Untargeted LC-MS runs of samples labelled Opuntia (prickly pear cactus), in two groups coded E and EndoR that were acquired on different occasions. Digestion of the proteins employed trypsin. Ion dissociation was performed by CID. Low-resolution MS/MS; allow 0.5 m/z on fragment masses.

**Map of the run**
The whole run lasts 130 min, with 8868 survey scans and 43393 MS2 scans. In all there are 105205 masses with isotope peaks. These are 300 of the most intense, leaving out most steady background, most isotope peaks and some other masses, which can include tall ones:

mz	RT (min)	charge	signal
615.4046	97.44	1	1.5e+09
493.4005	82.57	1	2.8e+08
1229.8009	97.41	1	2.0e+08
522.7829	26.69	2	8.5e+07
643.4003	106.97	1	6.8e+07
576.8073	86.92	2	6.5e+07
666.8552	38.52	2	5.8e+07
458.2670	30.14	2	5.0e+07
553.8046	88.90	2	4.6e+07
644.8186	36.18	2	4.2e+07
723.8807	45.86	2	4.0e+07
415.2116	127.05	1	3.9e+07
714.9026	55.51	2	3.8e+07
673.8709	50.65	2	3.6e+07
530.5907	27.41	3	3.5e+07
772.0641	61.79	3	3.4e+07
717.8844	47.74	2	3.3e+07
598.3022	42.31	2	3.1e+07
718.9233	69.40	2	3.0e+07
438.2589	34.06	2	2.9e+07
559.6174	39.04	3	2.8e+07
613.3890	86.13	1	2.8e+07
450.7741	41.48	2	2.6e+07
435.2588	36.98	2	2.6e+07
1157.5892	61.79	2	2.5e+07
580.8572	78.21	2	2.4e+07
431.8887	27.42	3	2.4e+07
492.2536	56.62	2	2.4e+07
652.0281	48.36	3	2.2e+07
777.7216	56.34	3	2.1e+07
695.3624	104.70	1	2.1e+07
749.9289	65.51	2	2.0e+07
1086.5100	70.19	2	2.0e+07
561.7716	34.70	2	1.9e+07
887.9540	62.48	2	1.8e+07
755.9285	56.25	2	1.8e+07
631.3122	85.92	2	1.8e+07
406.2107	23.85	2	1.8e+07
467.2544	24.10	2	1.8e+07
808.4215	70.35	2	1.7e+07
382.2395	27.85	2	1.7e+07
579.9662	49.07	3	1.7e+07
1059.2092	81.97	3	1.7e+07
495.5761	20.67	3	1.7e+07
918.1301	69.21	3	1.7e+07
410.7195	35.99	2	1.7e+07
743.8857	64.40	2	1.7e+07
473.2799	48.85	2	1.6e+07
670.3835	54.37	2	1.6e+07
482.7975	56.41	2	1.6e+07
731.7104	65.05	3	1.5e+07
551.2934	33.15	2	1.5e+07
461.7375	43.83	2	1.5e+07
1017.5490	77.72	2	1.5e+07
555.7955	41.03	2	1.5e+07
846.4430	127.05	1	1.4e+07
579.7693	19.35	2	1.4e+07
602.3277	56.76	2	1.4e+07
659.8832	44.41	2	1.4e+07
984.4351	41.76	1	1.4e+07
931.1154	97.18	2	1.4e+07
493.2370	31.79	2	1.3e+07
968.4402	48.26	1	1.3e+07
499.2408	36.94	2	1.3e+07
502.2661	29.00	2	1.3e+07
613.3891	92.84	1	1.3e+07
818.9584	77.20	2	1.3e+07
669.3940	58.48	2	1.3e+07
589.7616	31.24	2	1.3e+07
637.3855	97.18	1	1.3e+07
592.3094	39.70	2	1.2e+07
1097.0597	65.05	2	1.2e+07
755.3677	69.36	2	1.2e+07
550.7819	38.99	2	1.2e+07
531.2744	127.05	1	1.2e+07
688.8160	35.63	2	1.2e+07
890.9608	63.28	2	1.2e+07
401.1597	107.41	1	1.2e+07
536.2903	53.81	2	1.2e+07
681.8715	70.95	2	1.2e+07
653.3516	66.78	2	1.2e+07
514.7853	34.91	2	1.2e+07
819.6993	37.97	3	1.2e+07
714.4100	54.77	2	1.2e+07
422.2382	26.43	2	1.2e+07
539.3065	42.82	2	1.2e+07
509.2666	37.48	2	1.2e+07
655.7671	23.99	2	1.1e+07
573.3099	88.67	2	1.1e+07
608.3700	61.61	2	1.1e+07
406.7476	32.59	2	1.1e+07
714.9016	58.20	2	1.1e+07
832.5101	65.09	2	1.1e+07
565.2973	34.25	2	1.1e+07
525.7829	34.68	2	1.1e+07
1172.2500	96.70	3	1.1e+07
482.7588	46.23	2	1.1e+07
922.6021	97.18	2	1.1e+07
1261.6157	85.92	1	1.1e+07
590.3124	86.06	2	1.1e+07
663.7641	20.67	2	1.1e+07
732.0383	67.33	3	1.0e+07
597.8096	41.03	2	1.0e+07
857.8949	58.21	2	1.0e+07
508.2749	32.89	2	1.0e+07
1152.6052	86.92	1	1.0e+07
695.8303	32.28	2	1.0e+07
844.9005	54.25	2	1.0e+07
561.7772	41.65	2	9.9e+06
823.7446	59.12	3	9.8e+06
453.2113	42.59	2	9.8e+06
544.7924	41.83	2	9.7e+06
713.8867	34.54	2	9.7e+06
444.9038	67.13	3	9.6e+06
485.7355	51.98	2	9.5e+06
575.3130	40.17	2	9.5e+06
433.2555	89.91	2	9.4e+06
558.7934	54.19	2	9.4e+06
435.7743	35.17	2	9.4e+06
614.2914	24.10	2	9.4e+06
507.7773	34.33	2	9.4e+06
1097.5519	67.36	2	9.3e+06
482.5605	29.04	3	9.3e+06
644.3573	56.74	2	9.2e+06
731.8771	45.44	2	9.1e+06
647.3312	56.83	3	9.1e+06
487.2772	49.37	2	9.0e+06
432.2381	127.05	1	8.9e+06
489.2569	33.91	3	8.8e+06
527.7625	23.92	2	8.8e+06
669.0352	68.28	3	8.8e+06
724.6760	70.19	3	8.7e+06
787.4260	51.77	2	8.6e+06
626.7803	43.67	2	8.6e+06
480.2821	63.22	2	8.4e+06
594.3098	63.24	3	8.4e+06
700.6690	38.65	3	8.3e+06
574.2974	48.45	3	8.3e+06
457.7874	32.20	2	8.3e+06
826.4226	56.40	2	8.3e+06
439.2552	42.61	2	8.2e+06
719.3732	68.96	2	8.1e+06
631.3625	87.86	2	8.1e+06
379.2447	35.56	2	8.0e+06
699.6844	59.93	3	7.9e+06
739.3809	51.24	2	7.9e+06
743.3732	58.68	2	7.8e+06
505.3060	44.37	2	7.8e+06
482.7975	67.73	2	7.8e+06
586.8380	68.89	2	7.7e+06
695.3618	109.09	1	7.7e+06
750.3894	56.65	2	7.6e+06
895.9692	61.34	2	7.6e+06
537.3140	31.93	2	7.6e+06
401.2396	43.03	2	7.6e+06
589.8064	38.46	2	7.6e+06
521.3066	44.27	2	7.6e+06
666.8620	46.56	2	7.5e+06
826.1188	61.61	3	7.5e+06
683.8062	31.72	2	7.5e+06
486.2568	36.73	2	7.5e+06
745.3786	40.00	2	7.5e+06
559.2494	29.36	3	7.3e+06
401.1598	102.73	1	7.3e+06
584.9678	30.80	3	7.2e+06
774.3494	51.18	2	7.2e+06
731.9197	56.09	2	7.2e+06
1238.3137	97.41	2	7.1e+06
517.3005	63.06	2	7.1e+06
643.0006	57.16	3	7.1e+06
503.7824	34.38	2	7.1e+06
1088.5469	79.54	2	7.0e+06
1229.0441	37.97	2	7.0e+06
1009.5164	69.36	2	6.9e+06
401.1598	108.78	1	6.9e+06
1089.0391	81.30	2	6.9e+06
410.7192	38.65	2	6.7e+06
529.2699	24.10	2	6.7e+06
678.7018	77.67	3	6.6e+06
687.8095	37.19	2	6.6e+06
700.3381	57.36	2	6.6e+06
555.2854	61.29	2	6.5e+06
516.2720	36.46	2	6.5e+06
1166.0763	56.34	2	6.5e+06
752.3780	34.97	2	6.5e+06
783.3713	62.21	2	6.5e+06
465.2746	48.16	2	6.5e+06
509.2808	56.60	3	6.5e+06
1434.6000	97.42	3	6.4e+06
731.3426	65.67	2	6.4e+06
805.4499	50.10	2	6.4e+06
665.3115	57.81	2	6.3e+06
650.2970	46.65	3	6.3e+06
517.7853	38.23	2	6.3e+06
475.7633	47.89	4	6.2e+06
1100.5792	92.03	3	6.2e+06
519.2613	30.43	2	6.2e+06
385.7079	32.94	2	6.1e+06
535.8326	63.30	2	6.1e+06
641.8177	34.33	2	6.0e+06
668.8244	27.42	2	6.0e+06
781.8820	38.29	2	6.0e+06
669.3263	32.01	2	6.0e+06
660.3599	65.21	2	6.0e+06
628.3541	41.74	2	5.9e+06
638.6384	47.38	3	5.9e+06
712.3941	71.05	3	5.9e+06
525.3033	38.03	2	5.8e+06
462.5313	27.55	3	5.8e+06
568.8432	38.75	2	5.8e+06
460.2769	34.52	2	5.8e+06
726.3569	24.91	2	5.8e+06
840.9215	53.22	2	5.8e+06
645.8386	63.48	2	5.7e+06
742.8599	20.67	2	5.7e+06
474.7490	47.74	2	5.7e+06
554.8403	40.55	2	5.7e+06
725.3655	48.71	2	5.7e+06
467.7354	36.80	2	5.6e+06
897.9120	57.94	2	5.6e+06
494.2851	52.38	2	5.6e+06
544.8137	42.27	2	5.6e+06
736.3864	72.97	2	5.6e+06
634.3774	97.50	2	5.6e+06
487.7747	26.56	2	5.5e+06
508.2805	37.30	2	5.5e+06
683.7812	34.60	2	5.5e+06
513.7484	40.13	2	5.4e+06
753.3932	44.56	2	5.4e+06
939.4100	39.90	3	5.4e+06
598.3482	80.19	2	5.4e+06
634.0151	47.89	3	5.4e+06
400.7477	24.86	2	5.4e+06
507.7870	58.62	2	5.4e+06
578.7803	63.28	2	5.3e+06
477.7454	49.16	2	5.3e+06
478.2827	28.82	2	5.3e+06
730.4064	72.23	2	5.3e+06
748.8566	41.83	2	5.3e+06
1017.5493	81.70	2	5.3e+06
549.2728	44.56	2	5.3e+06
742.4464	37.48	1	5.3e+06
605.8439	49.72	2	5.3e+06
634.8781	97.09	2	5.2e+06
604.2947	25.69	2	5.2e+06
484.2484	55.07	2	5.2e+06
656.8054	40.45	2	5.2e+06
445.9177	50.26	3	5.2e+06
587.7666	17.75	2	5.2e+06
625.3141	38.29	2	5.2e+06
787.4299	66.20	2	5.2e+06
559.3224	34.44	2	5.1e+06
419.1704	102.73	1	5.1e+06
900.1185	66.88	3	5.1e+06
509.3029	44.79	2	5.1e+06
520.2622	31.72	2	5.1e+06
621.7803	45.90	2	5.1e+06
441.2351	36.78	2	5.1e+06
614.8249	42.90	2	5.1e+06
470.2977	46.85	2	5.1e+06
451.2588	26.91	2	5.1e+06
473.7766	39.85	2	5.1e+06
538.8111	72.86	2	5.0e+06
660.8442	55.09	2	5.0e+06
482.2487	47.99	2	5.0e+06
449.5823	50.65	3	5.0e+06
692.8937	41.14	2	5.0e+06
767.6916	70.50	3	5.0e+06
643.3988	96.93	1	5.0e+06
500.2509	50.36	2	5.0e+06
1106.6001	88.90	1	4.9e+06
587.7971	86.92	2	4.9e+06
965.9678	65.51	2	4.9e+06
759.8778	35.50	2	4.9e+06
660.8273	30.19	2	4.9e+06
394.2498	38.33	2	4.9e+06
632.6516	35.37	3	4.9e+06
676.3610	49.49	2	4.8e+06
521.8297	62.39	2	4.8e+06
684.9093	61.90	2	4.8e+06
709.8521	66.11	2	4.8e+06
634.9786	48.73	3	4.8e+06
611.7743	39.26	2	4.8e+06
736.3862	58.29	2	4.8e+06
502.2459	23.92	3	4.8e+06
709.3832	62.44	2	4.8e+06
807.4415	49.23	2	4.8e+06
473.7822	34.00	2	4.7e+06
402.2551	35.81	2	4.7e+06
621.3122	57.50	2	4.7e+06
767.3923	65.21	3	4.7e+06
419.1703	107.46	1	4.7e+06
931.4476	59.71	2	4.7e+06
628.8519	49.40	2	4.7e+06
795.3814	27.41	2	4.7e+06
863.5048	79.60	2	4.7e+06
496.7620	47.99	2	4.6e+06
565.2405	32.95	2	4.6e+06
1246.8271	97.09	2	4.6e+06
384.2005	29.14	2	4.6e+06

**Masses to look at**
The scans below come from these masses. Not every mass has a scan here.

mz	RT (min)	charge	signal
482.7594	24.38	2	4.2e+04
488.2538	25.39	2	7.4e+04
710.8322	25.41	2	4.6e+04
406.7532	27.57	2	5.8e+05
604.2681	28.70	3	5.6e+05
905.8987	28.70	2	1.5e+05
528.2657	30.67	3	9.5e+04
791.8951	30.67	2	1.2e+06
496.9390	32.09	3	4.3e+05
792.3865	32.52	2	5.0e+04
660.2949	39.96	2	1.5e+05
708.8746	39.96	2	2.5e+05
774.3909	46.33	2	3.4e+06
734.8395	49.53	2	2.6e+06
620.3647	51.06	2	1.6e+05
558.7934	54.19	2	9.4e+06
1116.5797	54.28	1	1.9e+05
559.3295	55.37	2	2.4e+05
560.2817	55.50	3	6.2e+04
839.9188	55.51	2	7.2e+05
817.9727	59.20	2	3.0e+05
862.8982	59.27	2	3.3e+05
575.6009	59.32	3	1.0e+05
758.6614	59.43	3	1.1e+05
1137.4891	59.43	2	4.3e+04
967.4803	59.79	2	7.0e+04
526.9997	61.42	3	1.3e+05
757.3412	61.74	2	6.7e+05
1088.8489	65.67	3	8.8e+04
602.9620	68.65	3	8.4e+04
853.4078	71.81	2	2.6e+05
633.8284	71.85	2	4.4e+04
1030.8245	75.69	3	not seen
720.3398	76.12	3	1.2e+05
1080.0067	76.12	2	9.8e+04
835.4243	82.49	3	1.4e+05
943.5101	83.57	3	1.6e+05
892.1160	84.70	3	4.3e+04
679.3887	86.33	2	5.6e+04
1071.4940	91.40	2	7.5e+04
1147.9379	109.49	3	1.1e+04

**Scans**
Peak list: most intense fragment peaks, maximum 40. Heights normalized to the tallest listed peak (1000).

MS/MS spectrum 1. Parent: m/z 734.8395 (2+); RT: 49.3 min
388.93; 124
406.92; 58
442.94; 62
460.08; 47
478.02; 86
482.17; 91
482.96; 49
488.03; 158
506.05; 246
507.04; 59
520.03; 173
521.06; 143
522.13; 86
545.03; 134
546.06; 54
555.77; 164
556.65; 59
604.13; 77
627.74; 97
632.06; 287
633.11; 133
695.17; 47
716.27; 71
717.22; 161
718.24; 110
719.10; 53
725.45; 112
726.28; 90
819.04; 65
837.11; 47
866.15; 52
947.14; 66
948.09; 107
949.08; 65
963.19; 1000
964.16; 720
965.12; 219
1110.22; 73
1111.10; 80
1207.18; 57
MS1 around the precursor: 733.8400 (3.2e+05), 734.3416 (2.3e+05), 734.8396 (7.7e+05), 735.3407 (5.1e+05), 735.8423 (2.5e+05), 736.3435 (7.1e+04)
Suggested sequence: VDGSFPSFSPTGDR (0.90)
Peak assignments: 963.19 = y9 | 964.16 = y9+i | 632.06 = y6 | 506.05 = b5 | 555.77 = y10^2 | 488.03 = b5-H2O | 545.03 = y5 | 633.11 = y6+i | 725.45 = precursor-H2O^2 | 627.74 = y12^2 | 482.17 = y9^2 | 478.02 = a5 | 1110.22 = y10 | 819.04 = b8-H2O | 507.04 = b5+i | 546.06 = y5+i | 866.15 = y8 | 837.11 = b8

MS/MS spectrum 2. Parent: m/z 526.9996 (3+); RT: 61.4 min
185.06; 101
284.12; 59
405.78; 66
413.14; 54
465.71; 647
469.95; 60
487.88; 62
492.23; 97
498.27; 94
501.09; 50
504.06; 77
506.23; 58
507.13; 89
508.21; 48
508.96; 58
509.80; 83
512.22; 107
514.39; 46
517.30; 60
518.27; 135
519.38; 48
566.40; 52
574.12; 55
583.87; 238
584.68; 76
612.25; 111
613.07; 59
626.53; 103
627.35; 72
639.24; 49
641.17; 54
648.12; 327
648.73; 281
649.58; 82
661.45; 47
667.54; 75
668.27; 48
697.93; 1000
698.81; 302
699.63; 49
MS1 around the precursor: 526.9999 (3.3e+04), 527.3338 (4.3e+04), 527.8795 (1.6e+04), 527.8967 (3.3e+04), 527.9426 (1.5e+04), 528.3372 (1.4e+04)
Suggested sequence: ALVEVEKPGLLLLGK (0.80)
Peak assignments: 697.93 = y13^2 | 465.71 = y13^3 | 648.12 = y12^2 | 583.87 = y11^2 | 512.22 = b5 | 185.06 = b2 | 509.80 = b10-H2O^2 | 405.78 = y8^2 | 469.95 = y9^2 | 284.12 = b3 | 641.17 = b6 | 413.14 = b4

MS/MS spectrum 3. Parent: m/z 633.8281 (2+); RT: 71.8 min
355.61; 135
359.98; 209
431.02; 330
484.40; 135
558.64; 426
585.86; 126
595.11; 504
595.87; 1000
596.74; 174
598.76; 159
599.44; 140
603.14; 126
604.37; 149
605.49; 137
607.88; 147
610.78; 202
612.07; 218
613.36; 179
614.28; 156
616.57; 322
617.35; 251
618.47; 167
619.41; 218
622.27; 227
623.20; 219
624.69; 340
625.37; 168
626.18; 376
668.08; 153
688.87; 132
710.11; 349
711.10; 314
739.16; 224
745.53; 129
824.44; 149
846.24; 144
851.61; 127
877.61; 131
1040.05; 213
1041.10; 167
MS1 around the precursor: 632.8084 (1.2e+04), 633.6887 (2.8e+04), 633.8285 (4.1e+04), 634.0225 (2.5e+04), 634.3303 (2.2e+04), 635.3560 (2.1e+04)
Suggested sequence: ILDWADIVNAH (0.30)
Peak assignments: 624.69 = precursor-H2O^2 | 739.16 = y7 | 1040.05 = y9 or b9 | 668.08 = y6

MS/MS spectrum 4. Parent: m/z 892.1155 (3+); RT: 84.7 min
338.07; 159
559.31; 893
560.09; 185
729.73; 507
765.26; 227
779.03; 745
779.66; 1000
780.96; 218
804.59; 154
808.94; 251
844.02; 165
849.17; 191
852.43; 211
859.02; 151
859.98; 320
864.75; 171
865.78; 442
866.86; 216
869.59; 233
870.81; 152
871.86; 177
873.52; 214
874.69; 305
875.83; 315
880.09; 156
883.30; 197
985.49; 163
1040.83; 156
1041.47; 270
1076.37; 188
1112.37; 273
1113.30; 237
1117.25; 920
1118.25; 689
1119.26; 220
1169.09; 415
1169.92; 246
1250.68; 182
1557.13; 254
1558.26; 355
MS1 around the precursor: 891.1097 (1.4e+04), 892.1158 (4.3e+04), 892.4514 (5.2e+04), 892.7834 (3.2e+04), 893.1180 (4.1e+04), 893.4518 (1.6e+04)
Suggested sequence: DFFIAGESYAGHYVPQLSQLIYR (0.90)
Peak assignments: 779.66 = b14^2 | 1117.25 = y9 | 559.31 = y9^2 | 1118.25 = y9+i | 729.73 = b13^2 | 1169.09 = b21^2 | 1112.37 = b20^2 | 1041.47 = y18^2 | 883.30 = b16-NH3^2 or b16-H2O^2 | 849.17 = b8-H2O | 1076.37 = y19^2 | 1250.68 = b22^2 | 338.07 = y2 | 804.59 = y21^3

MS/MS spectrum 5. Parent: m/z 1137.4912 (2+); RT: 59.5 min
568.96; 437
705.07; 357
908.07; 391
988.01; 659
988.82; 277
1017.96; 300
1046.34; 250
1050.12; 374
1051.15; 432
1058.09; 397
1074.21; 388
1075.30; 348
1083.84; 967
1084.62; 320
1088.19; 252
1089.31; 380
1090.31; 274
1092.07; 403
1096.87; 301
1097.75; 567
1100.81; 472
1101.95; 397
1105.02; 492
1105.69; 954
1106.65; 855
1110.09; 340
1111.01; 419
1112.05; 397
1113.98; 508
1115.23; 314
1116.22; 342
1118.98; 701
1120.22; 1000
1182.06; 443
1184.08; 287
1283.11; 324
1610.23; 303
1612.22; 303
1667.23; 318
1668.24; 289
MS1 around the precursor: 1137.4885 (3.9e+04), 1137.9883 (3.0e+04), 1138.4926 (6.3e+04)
Suggested sequence: IWC[+57.0215]FGPETTGPNM[+15.9949]VVDM[+15.9949]C[+57.0215]K (0.90)
Peak assignments: 1182.06 = y10 | 568.96 = y4 | 1092.07 = b9 | 1074.21 = b9-H2O | 1283.11 = y11 | 1667.23 = y15 | 1610.23 = y14 | 1668.24 = y15+i

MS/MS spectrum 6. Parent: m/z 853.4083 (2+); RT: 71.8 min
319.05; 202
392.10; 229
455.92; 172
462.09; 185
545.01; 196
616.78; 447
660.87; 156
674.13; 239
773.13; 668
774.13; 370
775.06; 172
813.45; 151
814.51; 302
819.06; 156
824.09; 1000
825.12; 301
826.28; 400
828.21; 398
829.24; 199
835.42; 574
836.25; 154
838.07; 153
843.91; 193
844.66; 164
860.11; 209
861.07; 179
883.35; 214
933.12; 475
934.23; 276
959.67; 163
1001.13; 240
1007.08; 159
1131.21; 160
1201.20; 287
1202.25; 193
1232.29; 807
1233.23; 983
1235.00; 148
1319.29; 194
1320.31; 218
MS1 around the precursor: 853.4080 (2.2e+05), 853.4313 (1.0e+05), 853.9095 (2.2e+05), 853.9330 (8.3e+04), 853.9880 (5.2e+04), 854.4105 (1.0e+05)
Suggested sequence: EGAESPQFWELLGDK (0.99)
Peak assignments: 1232.29 = y10 | 616.78 = y10^2 | 828.21 = b8-H2O | 674.13 = y6 | 860.11 = y7 | 319.05 = y3 | 829.24 = b8-H2O+i | 545.01 = y5 | 1319.29 = y11 | 843.91 = precursor-H2O^2 | 455.92 = b5-H2O | 1007.08 = y8

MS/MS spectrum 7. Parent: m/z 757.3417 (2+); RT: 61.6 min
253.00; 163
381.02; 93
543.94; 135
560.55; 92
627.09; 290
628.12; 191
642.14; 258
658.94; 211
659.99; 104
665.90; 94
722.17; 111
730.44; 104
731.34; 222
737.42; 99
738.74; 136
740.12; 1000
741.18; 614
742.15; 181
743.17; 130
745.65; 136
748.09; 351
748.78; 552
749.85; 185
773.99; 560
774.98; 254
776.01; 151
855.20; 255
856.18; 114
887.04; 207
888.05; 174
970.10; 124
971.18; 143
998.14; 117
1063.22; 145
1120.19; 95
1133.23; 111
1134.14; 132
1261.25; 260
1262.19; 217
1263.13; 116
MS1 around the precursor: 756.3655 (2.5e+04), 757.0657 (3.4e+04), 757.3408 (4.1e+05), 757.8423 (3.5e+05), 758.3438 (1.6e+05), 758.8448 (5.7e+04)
Suggested sequence: VIEGDLLDDYQSM[+15.9949] (0.99)
Peak assignments: 740.12 = b7 | 741.18 = b7+i | 773.99 = y6 | 748.09 = precursor-H2O^2 | 627.09 = b6 | 1261.25 = b11 | 855.20 = b8 | 774.98 = y6+i | 1262.19 = b11+i | 658.94 = y5 | 887.04 = y7 | 253.00 = y2 | 543.94 = y4 | 970.10 = b9 | 856.18 = b8+i | 1133.23 = b10 | 722.17 = b7-H2O | 659.99 = y5+i | 381.02 = y3 or b4-H2O

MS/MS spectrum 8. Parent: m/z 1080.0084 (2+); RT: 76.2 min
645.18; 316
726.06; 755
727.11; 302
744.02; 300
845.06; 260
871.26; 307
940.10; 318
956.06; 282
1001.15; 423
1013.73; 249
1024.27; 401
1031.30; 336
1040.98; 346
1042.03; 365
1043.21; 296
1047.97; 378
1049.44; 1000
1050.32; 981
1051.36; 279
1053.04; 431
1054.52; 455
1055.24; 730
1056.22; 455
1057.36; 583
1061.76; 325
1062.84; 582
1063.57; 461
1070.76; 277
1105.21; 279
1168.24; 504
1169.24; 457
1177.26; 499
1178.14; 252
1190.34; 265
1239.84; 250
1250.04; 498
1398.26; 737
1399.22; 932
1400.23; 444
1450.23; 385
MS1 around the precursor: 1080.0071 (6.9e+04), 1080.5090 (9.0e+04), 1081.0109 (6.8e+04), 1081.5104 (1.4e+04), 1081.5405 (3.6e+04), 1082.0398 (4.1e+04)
Suggested sequence: QAFDEAVTELDTLGEETYK (0.90)
Peak assignments: 726.06 = y6 | 1398.26 = y12 | 1055.24 = y9 | 1168.24 = y10 | 1169.24 = y10+i | 1056.22 = y9+i | 940.10 = y8 | 727.11 = y6+i | 744.02 = b7-NH3 | 1070.76 = precursor-H2O^2 | 845.06 = b8-NH3

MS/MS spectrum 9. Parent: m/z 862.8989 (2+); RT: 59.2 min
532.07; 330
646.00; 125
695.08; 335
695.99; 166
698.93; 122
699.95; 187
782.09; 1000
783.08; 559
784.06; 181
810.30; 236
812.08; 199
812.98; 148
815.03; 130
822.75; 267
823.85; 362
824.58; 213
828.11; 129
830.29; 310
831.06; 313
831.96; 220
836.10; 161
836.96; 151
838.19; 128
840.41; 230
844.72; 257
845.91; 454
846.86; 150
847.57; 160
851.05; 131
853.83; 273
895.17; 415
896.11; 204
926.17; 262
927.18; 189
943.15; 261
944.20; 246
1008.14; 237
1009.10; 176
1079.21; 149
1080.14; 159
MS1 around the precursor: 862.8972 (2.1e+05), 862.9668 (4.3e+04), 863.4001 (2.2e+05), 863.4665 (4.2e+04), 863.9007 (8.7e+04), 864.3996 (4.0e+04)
Suggested sequence: ESNEWALLSYNQDR (0.90)
Peak assignments: 782.09 = y6 | 783.08 = y6+i | 895.17 = y7 | 695.08 = y5 | 532.07 = y4 | 830.29 = b7 | 853.83 = precursor-H2O^2 | 926.17 = b8-NH3 | 943.15 = b8 | 896.11 = y7+i | 812.08 = b7-H2O | 927.18 = b8-NH3+i | 699.95 = b6-NH3 | 695.99 = y5+i | 1079.21 = y9 | 646.00 = b5

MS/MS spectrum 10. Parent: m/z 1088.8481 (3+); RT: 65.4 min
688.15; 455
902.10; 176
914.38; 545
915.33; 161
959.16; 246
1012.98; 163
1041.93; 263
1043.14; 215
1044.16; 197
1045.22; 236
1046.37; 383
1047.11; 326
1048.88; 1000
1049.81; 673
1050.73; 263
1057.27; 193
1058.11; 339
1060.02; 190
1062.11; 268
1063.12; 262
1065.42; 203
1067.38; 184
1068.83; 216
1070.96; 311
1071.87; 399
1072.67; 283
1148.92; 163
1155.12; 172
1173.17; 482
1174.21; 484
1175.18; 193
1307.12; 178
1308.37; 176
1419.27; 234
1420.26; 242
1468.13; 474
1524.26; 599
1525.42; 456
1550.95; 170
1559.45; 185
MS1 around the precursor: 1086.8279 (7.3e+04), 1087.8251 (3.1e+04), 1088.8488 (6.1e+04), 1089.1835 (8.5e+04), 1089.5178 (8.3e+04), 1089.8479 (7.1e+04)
Suggested sequence: M[+15.9949]LQSPDGDVTITNDGATILEQM[+15.9949]DVDNQIAK (0.90)
Peak assignments: 1524.26 = b28^2 | 914.38 = b18-H2O^2 | 1173.17 = b11 or b22-H2O^2 | 1468.13 = b27^2 | 688.15 = y6 or b6 | 1046.37 = y19^2 | 959.16 = b9 | 1420.26 = y12+i | 1419.27 = y12 | 1060.02 = b10 | 1559.45 = b29^2 or y29^2 | 902.10 = y8

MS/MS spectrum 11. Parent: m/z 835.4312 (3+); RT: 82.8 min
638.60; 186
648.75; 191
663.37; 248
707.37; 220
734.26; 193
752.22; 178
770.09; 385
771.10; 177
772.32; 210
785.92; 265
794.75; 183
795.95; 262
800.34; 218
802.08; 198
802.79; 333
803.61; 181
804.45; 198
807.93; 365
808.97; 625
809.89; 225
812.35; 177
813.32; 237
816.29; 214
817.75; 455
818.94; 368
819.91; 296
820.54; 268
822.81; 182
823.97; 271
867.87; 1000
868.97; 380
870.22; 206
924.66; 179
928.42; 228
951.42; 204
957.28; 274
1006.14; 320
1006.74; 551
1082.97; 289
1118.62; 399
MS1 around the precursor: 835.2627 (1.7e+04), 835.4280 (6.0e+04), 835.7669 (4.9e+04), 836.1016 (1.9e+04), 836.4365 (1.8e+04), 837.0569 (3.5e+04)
Suggested sequence: AVGGSLTALPGISDM[+15.9949]IDDTVDTIVK (0.60)
Peak assignments: 867.87 = y16^2 | 1118.62 = y10 | 807.93 = b17^2 | 734.26 = y13^2 | 924.66 = y17^2 or b11

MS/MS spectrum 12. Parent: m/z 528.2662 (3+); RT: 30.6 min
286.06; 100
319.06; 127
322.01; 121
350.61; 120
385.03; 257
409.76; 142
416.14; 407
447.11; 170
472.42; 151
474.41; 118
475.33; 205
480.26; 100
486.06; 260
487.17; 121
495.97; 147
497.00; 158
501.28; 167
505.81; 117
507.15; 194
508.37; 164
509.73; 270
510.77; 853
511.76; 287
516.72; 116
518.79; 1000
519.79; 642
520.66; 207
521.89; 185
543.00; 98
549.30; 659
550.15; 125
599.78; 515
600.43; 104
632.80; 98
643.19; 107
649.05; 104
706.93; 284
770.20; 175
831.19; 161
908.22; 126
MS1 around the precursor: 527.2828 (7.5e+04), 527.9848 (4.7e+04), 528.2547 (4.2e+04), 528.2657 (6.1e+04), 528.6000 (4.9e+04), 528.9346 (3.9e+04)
Suggested sequence: AVDVTGPNEGPVQGSR (0.99)
Peak assignments: 518.79 = b11^2 | 549.30 = y11^2 | 599.78 = y12^2 | 706.93 = y14^2 | 486.06 = b5 | 385.03 = b4 | 447.11 = y4 | 472.42 = y9^2 | 319.06 = y3 | 350.61 = y7^2 | 643.19 = y6 | 286.06 = b3 | 543.00 = b6 | 632.80 = b13^2

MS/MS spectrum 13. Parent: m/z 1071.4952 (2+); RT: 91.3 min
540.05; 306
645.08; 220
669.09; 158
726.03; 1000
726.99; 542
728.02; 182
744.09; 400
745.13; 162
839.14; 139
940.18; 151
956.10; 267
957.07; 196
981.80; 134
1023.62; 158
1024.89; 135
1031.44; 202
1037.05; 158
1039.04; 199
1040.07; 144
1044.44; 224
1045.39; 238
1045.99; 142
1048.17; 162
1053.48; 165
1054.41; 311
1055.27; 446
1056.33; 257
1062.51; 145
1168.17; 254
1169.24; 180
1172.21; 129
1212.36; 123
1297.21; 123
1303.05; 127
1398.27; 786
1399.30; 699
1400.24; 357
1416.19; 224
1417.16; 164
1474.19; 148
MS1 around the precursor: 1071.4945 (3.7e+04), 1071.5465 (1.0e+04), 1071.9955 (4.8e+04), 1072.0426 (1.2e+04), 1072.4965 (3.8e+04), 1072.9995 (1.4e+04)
Relative to scan 8, the neutral mass is about 17.03 Da lighter. Shared peaks include that scan's y6, y8, y9, y10 and y12.
Suggested sequence: [-17.0265]-QAFDEAVTELDTLGEETYK (0.99)
Peak assignments: 726.03 = y6 | 1398.27 = y12 | 1399.30 = y12+i | 726.99 = y6+i | 1055.27 = y9 | 744.09 = b7 | 540.05 = y4 | 956.10 = b9-H2O | 1056.33 = y9+i | 1168.17 = y10 | 1416.19 = b13 | 645.08 = b6 | 957.07 = b9-H2O+i | 1169.24 = y10+i | 1417.16 = b13+i | 745.13 = b7+i | 669.09 = y5 | 940.18 = y8 | 1062.51 = precursor-H2O^2 | 839.14 = y7 | 1297.21 = y11

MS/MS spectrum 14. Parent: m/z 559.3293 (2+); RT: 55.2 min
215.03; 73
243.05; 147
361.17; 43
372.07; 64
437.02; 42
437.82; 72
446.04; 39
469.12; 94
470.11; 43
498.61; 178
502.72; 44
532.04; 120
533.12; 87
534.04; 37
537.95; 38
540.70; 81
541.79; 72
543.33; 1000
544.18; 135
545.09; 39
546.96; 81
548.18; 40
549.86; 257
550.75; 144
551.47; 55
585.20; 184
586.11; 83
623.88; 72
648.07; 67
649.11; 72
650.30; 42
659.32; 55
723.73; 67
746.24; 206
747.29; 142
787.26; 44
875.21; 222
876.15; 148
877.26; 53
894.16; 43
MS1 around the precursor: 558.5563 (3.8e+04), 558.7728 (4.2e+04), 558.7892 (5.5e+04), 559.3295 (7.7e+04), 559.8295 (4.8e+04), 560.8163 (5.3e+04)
Suggested sequence: IEEPILYIK (0.55)
Peak assignments: 875.21 = y7 | 746.24 = y6 | 876.15 = y7+i | 243.05 = b2 | 469.12 = b4 | 215.03 = a2 | 372.07 = b3 | 502.72 = y8^2

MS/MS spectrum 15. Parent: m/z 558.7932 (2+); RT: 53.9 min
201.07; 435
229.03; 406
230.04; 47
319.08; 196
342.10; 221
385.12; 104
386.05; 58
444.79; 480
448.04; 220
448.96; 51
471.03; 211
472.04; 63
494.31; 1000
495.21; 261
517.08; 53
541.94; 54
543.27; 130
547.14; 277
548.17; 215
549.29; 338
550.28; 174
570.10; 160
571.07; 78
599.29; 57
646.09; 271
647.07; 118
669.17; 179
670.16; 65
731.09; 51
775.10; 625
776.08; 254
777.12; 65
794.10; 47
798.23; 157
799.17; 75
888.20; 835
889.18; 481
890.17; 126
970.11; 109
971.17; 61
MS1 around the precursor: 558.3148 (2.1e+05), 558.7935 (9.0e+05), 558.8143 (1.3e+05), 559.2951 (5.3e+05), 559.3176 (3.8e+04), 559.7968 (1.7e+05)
Suggested sequence: DIIEVVEGDK (0.99)
Peak assignments: 888.20 = y8 | 775.10 = y7 | 889.18 = y8+i | 444.79 = y8^2 | 201.07 = a2 | 229.03 = b2 | 549.29 = precursor-H2O^2 | 547.14 = y5 | 646.09 = y6 | 776.08 = y7+i | 342.10 = b3 | 448.04 = y4 | 471.03 = b4 | 319.08 = y3 | 669.17 = b6 | 570.10 = b5 | 798.23 = b7 | 647.07 = y6+i | 970.11 = b9 | 571.07 = b5+i | 799.17 = b7+i | 670.16 = b6+i | 472.04 = b4+i | 971.17 = b9+i | 448.96 = y4+i

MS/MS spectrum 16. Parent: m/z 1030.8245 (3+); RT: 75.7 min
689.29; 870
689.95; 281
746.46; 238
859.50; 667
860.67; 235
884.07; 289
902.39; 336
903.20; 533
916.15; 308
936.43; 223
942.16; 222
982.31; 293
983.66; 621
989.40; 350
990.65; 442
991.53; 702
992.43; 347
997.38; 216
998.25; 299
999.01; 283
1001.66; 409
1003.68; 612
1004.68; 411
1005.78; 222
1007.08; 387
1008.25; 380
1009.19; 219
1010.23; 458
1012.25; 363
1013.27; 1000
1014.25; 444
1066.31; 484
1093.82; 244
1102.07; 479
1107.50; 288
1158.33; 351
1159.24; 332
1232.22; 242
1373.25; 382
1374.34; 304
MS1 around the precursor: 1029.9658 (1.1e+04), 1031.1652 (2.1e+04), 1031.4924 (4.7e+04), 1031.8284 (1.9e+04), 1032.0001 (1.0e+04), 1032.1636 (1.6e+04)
Suggested sequence: NEGFVEVLAAQQSPENPNW[+15.9949]FQGTADAVR (0.35)
Peak assignments: 689.29 = y7 | 859.50 = y15^2 | 903.20 = y16^2 | 1066.31 = y19^2 | 1102.07 = y20^2 | 1373.25 = b25^2 or b13 | 1158.33 = b11 or y21^2 | 746.46 = y13^2 | 942.16 = b9-NH3

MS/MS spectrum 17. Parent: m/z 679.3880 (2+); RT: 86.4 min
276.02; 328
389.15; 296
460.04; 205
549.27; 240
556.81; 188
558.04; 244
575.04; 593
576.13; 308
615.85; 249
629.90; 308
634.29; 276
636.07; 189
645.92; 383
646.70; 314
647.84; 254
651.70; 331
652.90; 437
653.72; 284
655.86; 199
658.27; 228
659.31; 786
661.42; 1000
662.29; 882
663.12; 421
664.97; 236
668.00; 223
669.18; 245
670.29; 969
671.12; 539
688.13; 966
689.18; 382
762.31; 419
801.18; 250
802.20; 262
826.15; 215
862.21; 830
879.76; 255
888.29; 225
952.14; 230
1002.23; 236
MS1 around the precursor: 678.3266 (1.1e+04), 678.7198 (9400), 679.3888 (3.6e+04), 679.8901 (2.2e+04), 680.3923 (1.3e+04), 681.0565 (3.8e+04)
Suggested sequence: ELLNSILDAITR (0.99)
Peak assignments: 688.13 = y6 | 575.04 = y5 | 689.18 = y6+i | 276.02 = y2 | 389.15 = y3 | 801.18 = y7 | 558.04 = y5-NH3 or y10^2 | 549.27 = y10-H2O^2 | 1002.23 = y9 | 888.29 = y8 | 460.04 = y4

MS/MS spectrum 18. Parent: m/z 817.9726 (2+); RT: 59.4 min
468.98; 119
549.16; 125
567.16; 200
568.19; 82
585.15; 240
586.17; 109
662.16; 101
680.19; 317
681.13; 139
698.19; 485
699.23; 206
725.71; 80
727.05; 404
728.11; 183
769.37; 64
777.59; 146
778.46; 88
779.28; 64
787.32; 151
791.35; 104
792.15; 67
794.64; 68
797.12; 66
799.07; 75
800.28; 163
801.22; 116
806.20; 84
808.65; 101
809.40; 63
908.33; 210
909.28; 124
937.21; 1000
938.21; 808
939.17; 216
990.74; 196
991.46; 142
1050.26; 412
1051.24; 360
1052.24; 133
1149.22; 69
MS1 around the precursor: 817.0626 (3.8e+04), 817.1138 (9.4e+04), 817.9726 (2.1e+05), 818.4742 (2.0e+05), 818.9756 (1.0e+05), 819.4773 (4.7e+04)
Suggested sequence: AIVTTVIPLPPQEEK (0.90)
Peak assignments: 937.21 = y8 | 698.19 = b7 | 1050.26 = y9 | 727.05 = y6 | 680.19 = b7-H2O | 585.15 = b6 | 908.33 = b9 | 699.23 = b7+i | 567.16 = b6-H2O | 728.11 = y6+i | 681.13 = b7-H2O+i | 909.28 = b9+i | 468.98 = y8^2 | 586.17 = b6+i | 808.65 = precursor-H2O^2 | 568.19 = b6-H2O+i | 725.71 = y13^2

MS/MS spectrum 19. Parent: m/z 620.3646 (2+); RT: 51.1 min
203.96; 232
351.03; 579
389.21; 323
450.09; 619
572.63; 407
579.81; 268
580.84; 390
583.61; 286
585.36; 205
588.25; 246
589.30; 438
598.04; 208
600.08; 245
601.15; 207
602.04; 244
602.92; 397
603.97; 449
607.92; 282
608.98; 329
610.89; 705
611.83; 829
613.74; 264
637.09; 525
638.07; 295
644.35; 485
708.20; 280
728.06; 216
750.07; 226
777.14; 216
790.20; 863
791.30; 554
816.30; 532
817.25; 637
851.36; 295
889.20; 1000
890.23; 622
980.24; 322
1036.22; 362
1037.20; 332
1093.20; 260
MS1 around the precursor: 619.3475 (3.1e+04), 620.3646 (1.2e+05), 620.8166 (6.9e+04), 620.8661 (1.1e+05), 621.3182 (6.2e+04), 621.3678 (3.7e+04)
Suggested sequence: [-17.0265]-QAQRPLIVFGK (0.90)
Peak assignments: 889.20 = b8 | 790.20 = b7 | 610.89 = precursor-H2O^2 | 890.23 = b8+i | 450.09 = y4 | 351.03 = y3 | 791.30 = b7+i | 203.96 = y2

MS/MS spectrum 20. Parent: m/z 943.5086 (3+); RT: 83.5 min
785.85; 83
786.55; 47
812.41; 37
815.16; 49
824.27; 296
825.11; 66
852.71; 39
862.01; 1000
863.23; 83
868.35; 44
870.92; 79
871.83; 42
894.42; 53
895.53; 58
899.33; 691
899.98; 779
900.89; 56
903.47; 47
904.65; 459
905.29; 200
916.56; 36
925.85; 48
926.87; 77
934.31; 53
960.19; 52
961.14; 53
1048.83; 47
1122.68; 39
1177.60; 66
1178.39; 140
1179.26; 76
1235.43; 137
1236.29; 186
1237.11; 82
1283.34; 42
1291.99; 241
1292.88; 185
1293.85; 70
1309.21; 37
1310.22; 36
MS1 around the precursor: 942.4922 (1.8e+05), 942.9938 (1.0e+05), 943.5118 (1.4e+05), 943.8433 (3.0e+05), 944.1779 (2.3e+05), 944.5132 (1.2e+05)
Suggested sequence: ELAAKPDVDGFLVGGASLKPEFIDIIN (0.70)
Peak assignments: 862.01 = b25^3 or b18-H2O^2 | 899.98 = b26^3 | 824.27 = b8 or b24^3 | 1291.99 = b25^2 | 1178.39 = b23^2 | 1235.43 = b24^2 | 785.85 = b23^3 | 870.92 = b18^2

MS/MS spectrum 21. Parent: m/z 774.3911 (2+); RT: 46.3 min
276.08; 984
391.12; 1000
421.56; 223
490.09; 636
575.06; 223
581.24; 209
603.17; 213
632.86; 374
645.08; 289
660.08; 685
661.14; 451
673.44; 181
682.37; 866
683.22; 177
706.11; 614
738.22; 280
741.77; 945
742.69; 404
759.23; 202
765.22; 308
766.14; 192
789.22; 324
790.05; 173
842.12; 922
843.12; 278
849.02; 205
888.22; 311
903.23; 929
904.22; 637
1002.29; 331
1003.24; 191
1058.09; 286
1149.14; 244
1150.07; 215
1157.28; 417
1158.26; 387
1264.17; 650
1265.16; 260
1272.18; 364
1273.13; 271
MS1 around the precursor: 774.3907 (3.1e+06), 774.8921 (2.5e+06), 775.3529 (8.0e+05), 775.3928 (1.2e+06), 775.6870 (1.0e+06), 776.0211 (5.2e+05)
Suggested sequence: IAVDM[+15.9949]VNEGIVDTR (0.99)
Peak assignments: 391.12 = y3 | 276.08 = y2 | 903.23 = y8 | 682.37 = y12^2 | 660.08 = y6 | 1264.17 = y11 | 904.22 = y8+i | 490.09 = y4 | 1157.28 = b11 | 632.86 = y11^2 | 1272.18 = b12 | 1002.29 = y9 | 789.22 = y7 | 888.22 = b8 | 765.22 = precursor-H2O^2 | 645.08 = b6 | 1058.09 = b10 | 1273.13 = b12+i | 1265.16 = y11+i | 1149.14 = y10 | 575.06 = y10^2 | 1150.07 = y10+i | 603.17 = y5 | 759.23 = b7 | 1003.24 = y9+i | 790.05 = y7+i

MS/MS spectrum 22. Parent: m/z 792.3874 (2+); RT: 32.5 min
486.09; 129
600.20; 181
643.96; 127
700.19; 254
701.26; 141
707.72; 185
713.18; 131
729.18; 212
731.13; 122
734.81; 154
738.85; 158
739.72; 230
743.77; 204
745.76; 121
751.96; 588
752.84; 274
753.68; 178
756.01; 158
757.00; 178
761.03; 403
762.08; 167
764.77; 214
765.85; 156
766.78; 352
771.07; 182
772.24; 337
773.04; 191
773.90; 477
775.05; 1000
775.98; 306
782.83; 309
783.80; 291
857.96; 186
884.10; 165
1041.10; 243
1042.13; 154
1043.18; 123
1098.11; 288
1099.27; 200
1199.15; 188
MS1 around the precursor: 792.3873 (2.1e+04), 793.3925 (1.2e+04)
Suggested sequence: AVDVTGPN[+0.9840]EGPVQGSR (0.20) or AVDVTGPNEGPVQ[+0.9840]GSR (0.10)
The peaks do not settle the modification site.
Peak assignments for the leading candidate: 1098.11 = y11 | 700.19 = y7 | 1041.10 = y10 | 1099.27 = y11+i | 1199.15 = y12 | 600.20 = y12^2 | 884.10 = b9 | 1042.13 = y10+i | 701.26 = y7+i | 486.09 = b5

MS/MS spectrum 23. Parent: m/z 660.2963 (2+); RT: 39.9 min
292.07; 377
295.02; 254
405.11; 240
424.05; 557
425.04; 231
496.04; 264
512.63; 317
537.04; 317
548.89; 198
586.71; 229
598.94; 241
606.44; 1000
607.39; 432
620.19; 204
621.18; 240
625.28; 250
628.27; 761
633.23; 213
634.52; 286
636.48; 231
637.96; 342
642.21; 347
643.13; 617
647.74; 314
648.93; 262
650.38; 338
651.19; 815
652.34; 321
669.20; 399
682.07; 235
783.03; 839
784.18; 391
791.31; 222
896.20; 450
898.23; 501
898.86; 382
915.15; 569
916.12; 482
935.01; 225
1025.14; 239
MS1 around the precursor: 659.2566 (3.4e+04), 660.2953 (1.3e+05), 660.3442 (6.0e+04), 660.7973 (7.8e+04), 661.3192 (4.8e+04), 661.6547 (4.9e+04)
Suggested sequence: M[+15.9949]FEITYENEK (0.98)
Peak assignments: 783.03 = y6 | 651.19 = precursor-H2O^2 | 424.05 = b3 | 896.20 = y7 | 784.18 = y6+i | 637.96 = b5 | 537.04 = b4 | 295.02 = b2 | 1025.14 = y8 | 682.07 = y5 | 586.71 = y9^2 | 620.19 = b5-H2O

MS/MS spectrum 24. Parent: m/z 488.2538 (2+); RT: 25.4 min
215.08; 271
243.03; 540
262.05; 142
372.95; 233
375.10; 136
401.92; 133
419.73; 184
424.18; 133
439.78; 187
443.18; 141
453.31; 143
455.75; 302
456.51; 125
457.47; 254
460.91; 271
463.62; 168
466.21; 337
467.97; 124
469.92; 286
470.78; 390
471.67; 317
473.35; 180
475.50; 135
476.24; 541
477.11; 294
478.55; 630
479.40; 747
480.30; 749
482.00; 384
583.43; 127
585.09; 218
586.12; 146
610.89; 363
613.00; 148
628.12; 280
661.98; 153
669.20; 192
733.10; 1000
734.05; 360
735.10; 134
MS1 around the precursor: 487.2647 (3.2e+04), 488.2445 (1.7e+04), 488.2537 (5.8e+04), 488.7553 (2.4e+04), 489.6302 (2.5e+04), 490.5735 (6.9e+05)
Suggested sequence: IEAESIADK (0.45)
Peak assignments: 733.10 = y7 | 479.40 = precursor-H2O^2 | 243.03 = b2 | 734.05 = y7+i | 215.08 = a2 | 262.05 = y2 | 443.18 = b4

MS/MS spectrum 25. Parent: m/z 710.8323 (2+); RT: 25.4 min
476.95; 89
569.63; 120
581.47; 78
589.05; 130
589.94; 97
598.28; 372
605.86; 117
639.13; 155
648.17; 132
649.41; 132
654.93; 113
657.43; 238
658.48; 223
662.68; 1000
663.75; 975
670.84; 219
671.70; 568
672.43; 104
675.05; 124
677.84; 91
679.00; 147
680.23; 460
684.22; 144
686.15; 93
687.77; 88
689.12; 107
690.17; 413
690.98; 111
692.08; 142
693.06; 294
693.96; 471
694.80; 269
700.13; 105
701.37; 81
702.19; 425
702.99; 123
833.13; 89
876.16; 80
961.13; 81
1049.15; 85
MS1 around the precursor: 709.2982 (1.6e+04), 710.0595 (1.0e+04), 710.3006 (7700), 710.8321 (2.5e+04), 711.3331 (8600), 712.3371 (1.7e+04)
Suggested sequence: SGVESGANLETGGDK (0.90)
Peak assignments: 684.22 = b8-H2O

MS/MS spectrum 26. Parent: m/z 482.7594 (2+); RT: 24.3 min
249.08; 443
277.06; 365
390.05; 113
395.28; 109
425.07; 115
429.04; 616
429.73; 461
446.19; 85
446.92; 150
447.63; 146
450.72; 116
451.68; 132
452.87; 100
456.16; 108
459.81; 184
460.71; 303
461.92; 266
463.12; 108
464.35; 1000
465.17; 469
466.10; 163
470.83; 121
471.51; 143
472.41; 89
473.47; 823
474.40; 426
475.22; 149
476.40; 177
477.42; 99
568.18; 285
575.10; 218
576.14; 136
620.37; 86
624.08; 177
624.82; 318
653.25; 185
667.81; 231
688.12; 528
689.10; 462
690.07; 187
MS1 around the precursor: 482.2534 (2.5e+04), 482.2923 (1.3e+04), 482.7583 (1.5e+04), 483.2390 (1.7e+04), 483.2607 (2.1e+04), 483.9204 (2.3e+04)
Suggested sequence: IYLANQDK (0.85)
Peak assignments: 473.47 = precursor-H2O^2 | 688.12 = y6 | 249.08 = a2 | 277.06 = b2 | 575.10 = y5 or b5 | 390.05 = y3 or b3

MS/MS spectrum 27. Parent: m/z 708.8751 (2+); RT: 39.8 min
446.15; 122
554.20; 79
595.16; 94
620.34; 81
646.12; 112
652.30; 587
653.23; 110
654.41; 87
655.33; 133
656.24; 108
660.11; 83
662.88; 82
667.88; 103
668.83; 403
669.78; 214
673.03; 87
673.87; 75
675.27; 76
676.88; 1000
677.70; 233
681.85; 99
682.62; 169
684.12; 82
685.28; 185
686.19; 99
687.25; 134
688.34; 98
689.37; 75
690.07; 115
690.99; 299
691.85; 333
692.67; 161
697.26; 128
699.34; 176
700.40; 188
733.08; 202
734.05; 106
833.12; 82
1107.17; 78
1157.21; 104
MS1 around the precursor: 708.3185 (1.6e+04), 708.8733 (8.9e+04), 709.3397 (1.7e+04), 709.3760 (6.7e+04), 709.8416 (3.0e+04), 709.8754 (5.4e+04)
Suggested sequence: LPVQM[+15.9949]VSAEGELK (0.99)
Peak assignments: 652.30 = y12^2 | 733.08 = y7 | 446.15 = y4 | 646.12 = y6 | 734.05 = y7+i | 1157.21 = b11 | 684.12 = b6 | 554.20 = y10^2 | 1107.17 = y10

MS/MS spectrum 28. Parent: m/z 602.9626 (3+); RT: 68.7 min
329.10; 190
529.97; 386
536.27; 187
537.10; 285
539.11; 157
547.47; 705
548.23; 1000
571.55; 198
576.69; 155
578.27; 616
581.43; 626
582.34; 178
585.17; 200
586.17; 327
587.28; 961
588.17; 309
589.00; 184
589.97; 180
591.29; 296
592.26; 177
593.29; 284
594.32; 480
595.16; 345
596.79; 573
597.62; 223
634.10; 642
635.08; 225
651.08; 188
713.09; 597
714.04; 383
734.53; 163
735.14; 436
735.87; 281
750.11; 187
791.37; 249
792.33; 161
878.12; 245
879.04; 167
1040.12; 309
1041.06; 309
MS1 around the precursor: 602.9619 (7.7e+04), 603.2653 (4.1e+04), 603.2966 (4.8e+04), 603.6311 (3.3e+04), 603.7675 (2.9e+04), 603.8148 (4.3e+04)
Suggested sequence: THVDIFPDFTPDFGAK (0.90)
Peak assignments: 587.28 = b10^2 | 547.47 = y10^2 | 634.10 = y6 | 578.27 = b10-H2O^2 | 713.09 = b6 | 596.79 = precursor-H2O^3 | 735.14 = y7 | 537.10 = y5 | 635.08 = y6+i | 539.11 = y10-NH3^2 or y10-H2O^2

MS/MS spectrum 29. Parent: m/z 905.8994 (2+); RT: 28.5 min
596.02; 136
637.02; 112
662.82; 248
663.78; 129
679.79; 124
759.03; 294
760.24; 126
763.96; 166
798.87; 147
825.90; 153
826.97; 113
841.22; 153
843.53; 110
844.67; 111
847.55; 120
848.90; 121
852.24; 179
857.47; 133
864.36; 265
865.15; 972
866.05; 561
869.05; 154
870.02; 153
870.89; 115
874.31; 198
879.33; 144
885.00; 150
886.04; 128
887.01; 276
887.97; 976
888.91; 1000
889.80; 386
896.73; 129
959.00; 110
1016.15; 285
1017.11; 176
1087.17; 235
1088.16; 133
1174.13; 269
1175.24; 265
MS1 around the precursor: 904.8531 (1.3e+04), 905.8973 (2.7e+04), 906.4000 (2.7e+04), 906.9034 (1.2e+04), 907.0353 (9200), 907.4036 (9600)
Suggested sequence: KSEYESAGAEYGSGYGR (0.99)
Peak assignments: 887.97 = y8 | 759.03 = y7 | 1016.15 = y10 | 1174.13 = y12 | 1087.17 = y11 | 852.24 = b8 | 1017.11 = y10+i | 596.02 = y6 | 1088.16 = y11+i | 896.73 = precursor-H2O^2 | 637.02 = b5

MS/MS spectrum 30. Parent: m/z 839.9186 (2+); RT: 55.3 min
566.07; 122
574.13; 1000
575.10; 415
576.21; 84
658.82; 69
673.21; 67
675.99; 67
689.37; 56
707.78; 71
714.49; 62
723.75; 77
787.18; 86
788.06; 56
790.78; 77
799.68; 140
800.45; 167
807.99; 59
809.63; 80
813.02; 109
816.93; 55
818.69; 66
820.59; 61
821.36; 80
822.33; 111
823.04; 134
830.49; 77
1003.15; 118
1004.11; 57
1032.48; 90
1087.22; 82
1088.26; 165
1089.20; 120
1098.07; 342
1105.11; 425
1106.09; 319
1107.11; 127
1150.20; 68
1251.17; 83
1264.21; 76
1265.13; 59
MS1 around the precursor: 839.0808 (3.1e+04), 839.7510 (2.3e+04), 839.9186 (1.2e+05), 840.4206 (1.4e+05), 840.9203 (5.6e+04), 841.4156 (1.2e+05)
Suggested sequence: DSVLNFSENVPGTTAK (0.90)
Peak assignments: 574.13 = y6 | 1105.11 = b10 | 575.10 = y6+i | 1106.09 = b10+i | 1088.26 = b10-NH3 | 1089.20 = b10-NH3+i | 1003.15 = y10 | 787.18 = y8 | 1087.22 = b10-H2O | 1264.21 = y12 | 1150.20 = y11 | 673.21 = y7 | 675.99 = b6 | 1265.13 = y12+i | 1004.11 = y10+i | 689.37 = y13^2 | 788.06 = y8+i

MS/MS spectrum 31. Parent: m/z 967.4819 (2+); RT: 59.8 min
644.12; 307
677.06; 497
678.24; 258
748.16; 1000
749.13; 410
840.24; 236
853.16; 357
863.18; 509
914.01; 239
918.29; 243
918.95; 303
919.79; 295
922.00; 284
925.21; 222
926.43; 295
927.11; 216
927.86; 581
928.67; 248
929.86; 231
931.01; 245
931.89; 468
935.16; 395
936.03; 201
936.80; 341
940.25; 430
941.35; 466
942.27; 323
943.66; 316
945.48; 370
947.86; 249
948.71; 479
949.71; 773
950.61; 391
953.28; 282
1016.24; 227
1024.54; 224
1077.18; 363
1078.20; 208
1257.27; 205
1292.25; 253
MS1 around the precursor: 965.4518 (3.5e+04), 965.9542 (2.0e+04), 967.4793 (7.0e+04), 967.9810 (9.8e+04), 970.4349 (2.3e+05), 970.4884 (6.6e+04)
Suggested sequence: SNNPTETLITDAPIYER (0.35)
Peak assignments: 748.16 = y6 | 863.18 = y7 | 677.06 = y5 | 749.13 = y6+i | 1077.18 = y9 | 953.28 = b9-NH3 | 678.24 = y5+i | 840.24 = b8-NH3 | 1078.20 = y9+i | 1257.27 = b12

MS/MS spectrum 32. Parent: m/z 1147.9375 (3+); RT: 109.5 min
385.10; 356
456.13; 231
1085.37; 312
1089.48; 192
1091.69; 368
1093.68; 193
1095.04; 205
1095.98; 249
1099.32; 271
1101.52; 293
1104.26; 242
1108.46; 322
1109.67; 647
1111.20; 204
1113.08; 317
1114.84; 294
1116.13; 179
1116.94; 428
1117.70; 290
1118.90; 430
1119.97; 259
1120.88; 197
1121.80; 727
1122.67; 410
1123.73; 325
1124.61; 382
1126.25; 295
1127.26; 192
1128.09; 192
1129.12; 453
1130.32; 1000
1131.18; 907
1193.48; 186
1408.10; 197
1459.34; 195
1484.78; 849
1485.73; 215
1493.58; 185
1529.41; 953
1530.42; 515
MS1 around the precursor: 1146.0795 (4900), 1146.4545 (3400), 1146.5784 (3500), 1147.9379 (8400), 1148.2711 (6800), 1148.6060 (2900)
Suggested sequence: AIEGVFQPGQTC[+57.0215]LIVEDLVTSGASVLETAAPLR (0.55)
Peak assignments: 1529.41 = b30^2 | 1484.78 = b29-H2O^2 | 385.10 = y3 | 456.13 = y4 | 1408.10 = b27^2 | 1193.48 = b23^2 | 1493.58 = b29^2

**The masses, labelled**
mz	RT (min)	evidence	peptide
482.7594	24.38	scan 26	IYLANQDK
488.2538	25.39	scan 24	IEAESIADK (only a guess)
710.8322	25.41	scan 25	SGVESGANLETGGDK
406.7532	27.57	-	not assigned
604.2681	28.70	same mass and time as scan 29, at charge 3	KSEYESAGAEYGSGYGR
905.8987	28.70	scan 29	KSEYESAGAEYGSGYGR
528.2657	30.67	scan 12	AVDVTGPNEGPVQGSR
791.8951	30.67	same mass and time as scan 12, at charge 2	AVDVTGPNEGPVQGSR
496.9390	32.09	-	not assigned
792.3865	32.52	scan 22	AVDVTGPN[+0.9840]EGPVQGSR (only a guess)
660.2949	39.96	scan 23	M[+15.9949]FEITYENEK
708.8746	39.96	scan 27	LPVQM[+15.9949]VSAEGELK
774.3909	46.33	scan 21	IAVDM[+15.9949]VNEGIVDTR
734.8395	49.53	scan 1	VDGSFPSFSPTGDR
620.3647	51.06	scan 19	[-17.0265]-QAQRPLIVFGK
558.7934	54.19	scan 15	DIIEVVEGDK
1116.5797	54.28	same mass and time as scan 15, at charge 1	DIIEVVEGDK
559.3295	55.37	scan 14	IEEPILYIK (uncertain)
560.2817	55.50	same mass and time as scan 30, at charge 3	DSVLNFSENVPGTTAK
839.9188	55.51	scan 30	DSVLNFSENVPGTTAK
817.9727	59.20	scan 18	AIVTTVIPLPPQEEK
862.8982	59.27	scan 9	ESNEWALLSYNQDR
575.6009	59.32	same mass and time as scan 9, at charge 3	ESNEWALLSYNQDR
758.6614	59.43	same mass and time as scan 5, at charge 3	IWC[+57.0215]FGPETTGPNM[+15.9949]VVDM[+15.9949]C[+57.0215]K
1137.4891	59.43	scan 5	IWC[+57.0215]FGPETTGPNM[+15.9949]VVDM[+15.9949]C[+57.0215]K
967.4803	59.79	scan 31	SNNPTETLITDAPIYER (only a guess)
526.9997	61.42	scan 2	ALVEVEKPGLLLLGK (uncertain)
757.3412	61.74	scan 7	VIEGDLLDDYQSM[+15.9949]
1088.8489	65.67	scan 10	M[+15.9949]LQSPDGDVTITNDGATILEQM[+15.9949]DVDNQIAK
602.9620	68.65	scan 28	THVDIFPDFTPDFGAK
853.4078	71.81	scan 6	EGAESPQFWELLGDK
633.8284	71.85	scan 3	ILDWADIVNAH (only a guess)
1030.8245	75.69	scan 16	NEGFVEVLAAQQSPENPNW[+15.9949]FQGTADAVR (only a guess)
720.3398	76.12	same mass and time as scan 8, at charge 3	QAFDEAVTELDTLGEETYK
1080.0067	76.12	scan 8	QAFDEAVTELDTLGEETYK
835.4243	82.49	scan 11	AVGGSLTALPGISDM[+15.9949]IDDTVDTIVK (uncertain)
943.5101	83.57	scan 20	ELAAKPDVDGFLVGGASLKPEFIDIIN (uncertain)
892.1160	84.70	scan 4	DFFIAGESYAGHYVPQLSQLIYR
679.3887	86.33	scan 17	ELLNSILDAITR
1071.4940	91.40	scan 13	[-17.0265]-QAFDEAVTELDTLGEETYK
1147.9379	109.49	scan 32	AIEGVFQPGQTC[+57.0215]LIVEDLVTSGASVLETAAPLR (uncertain)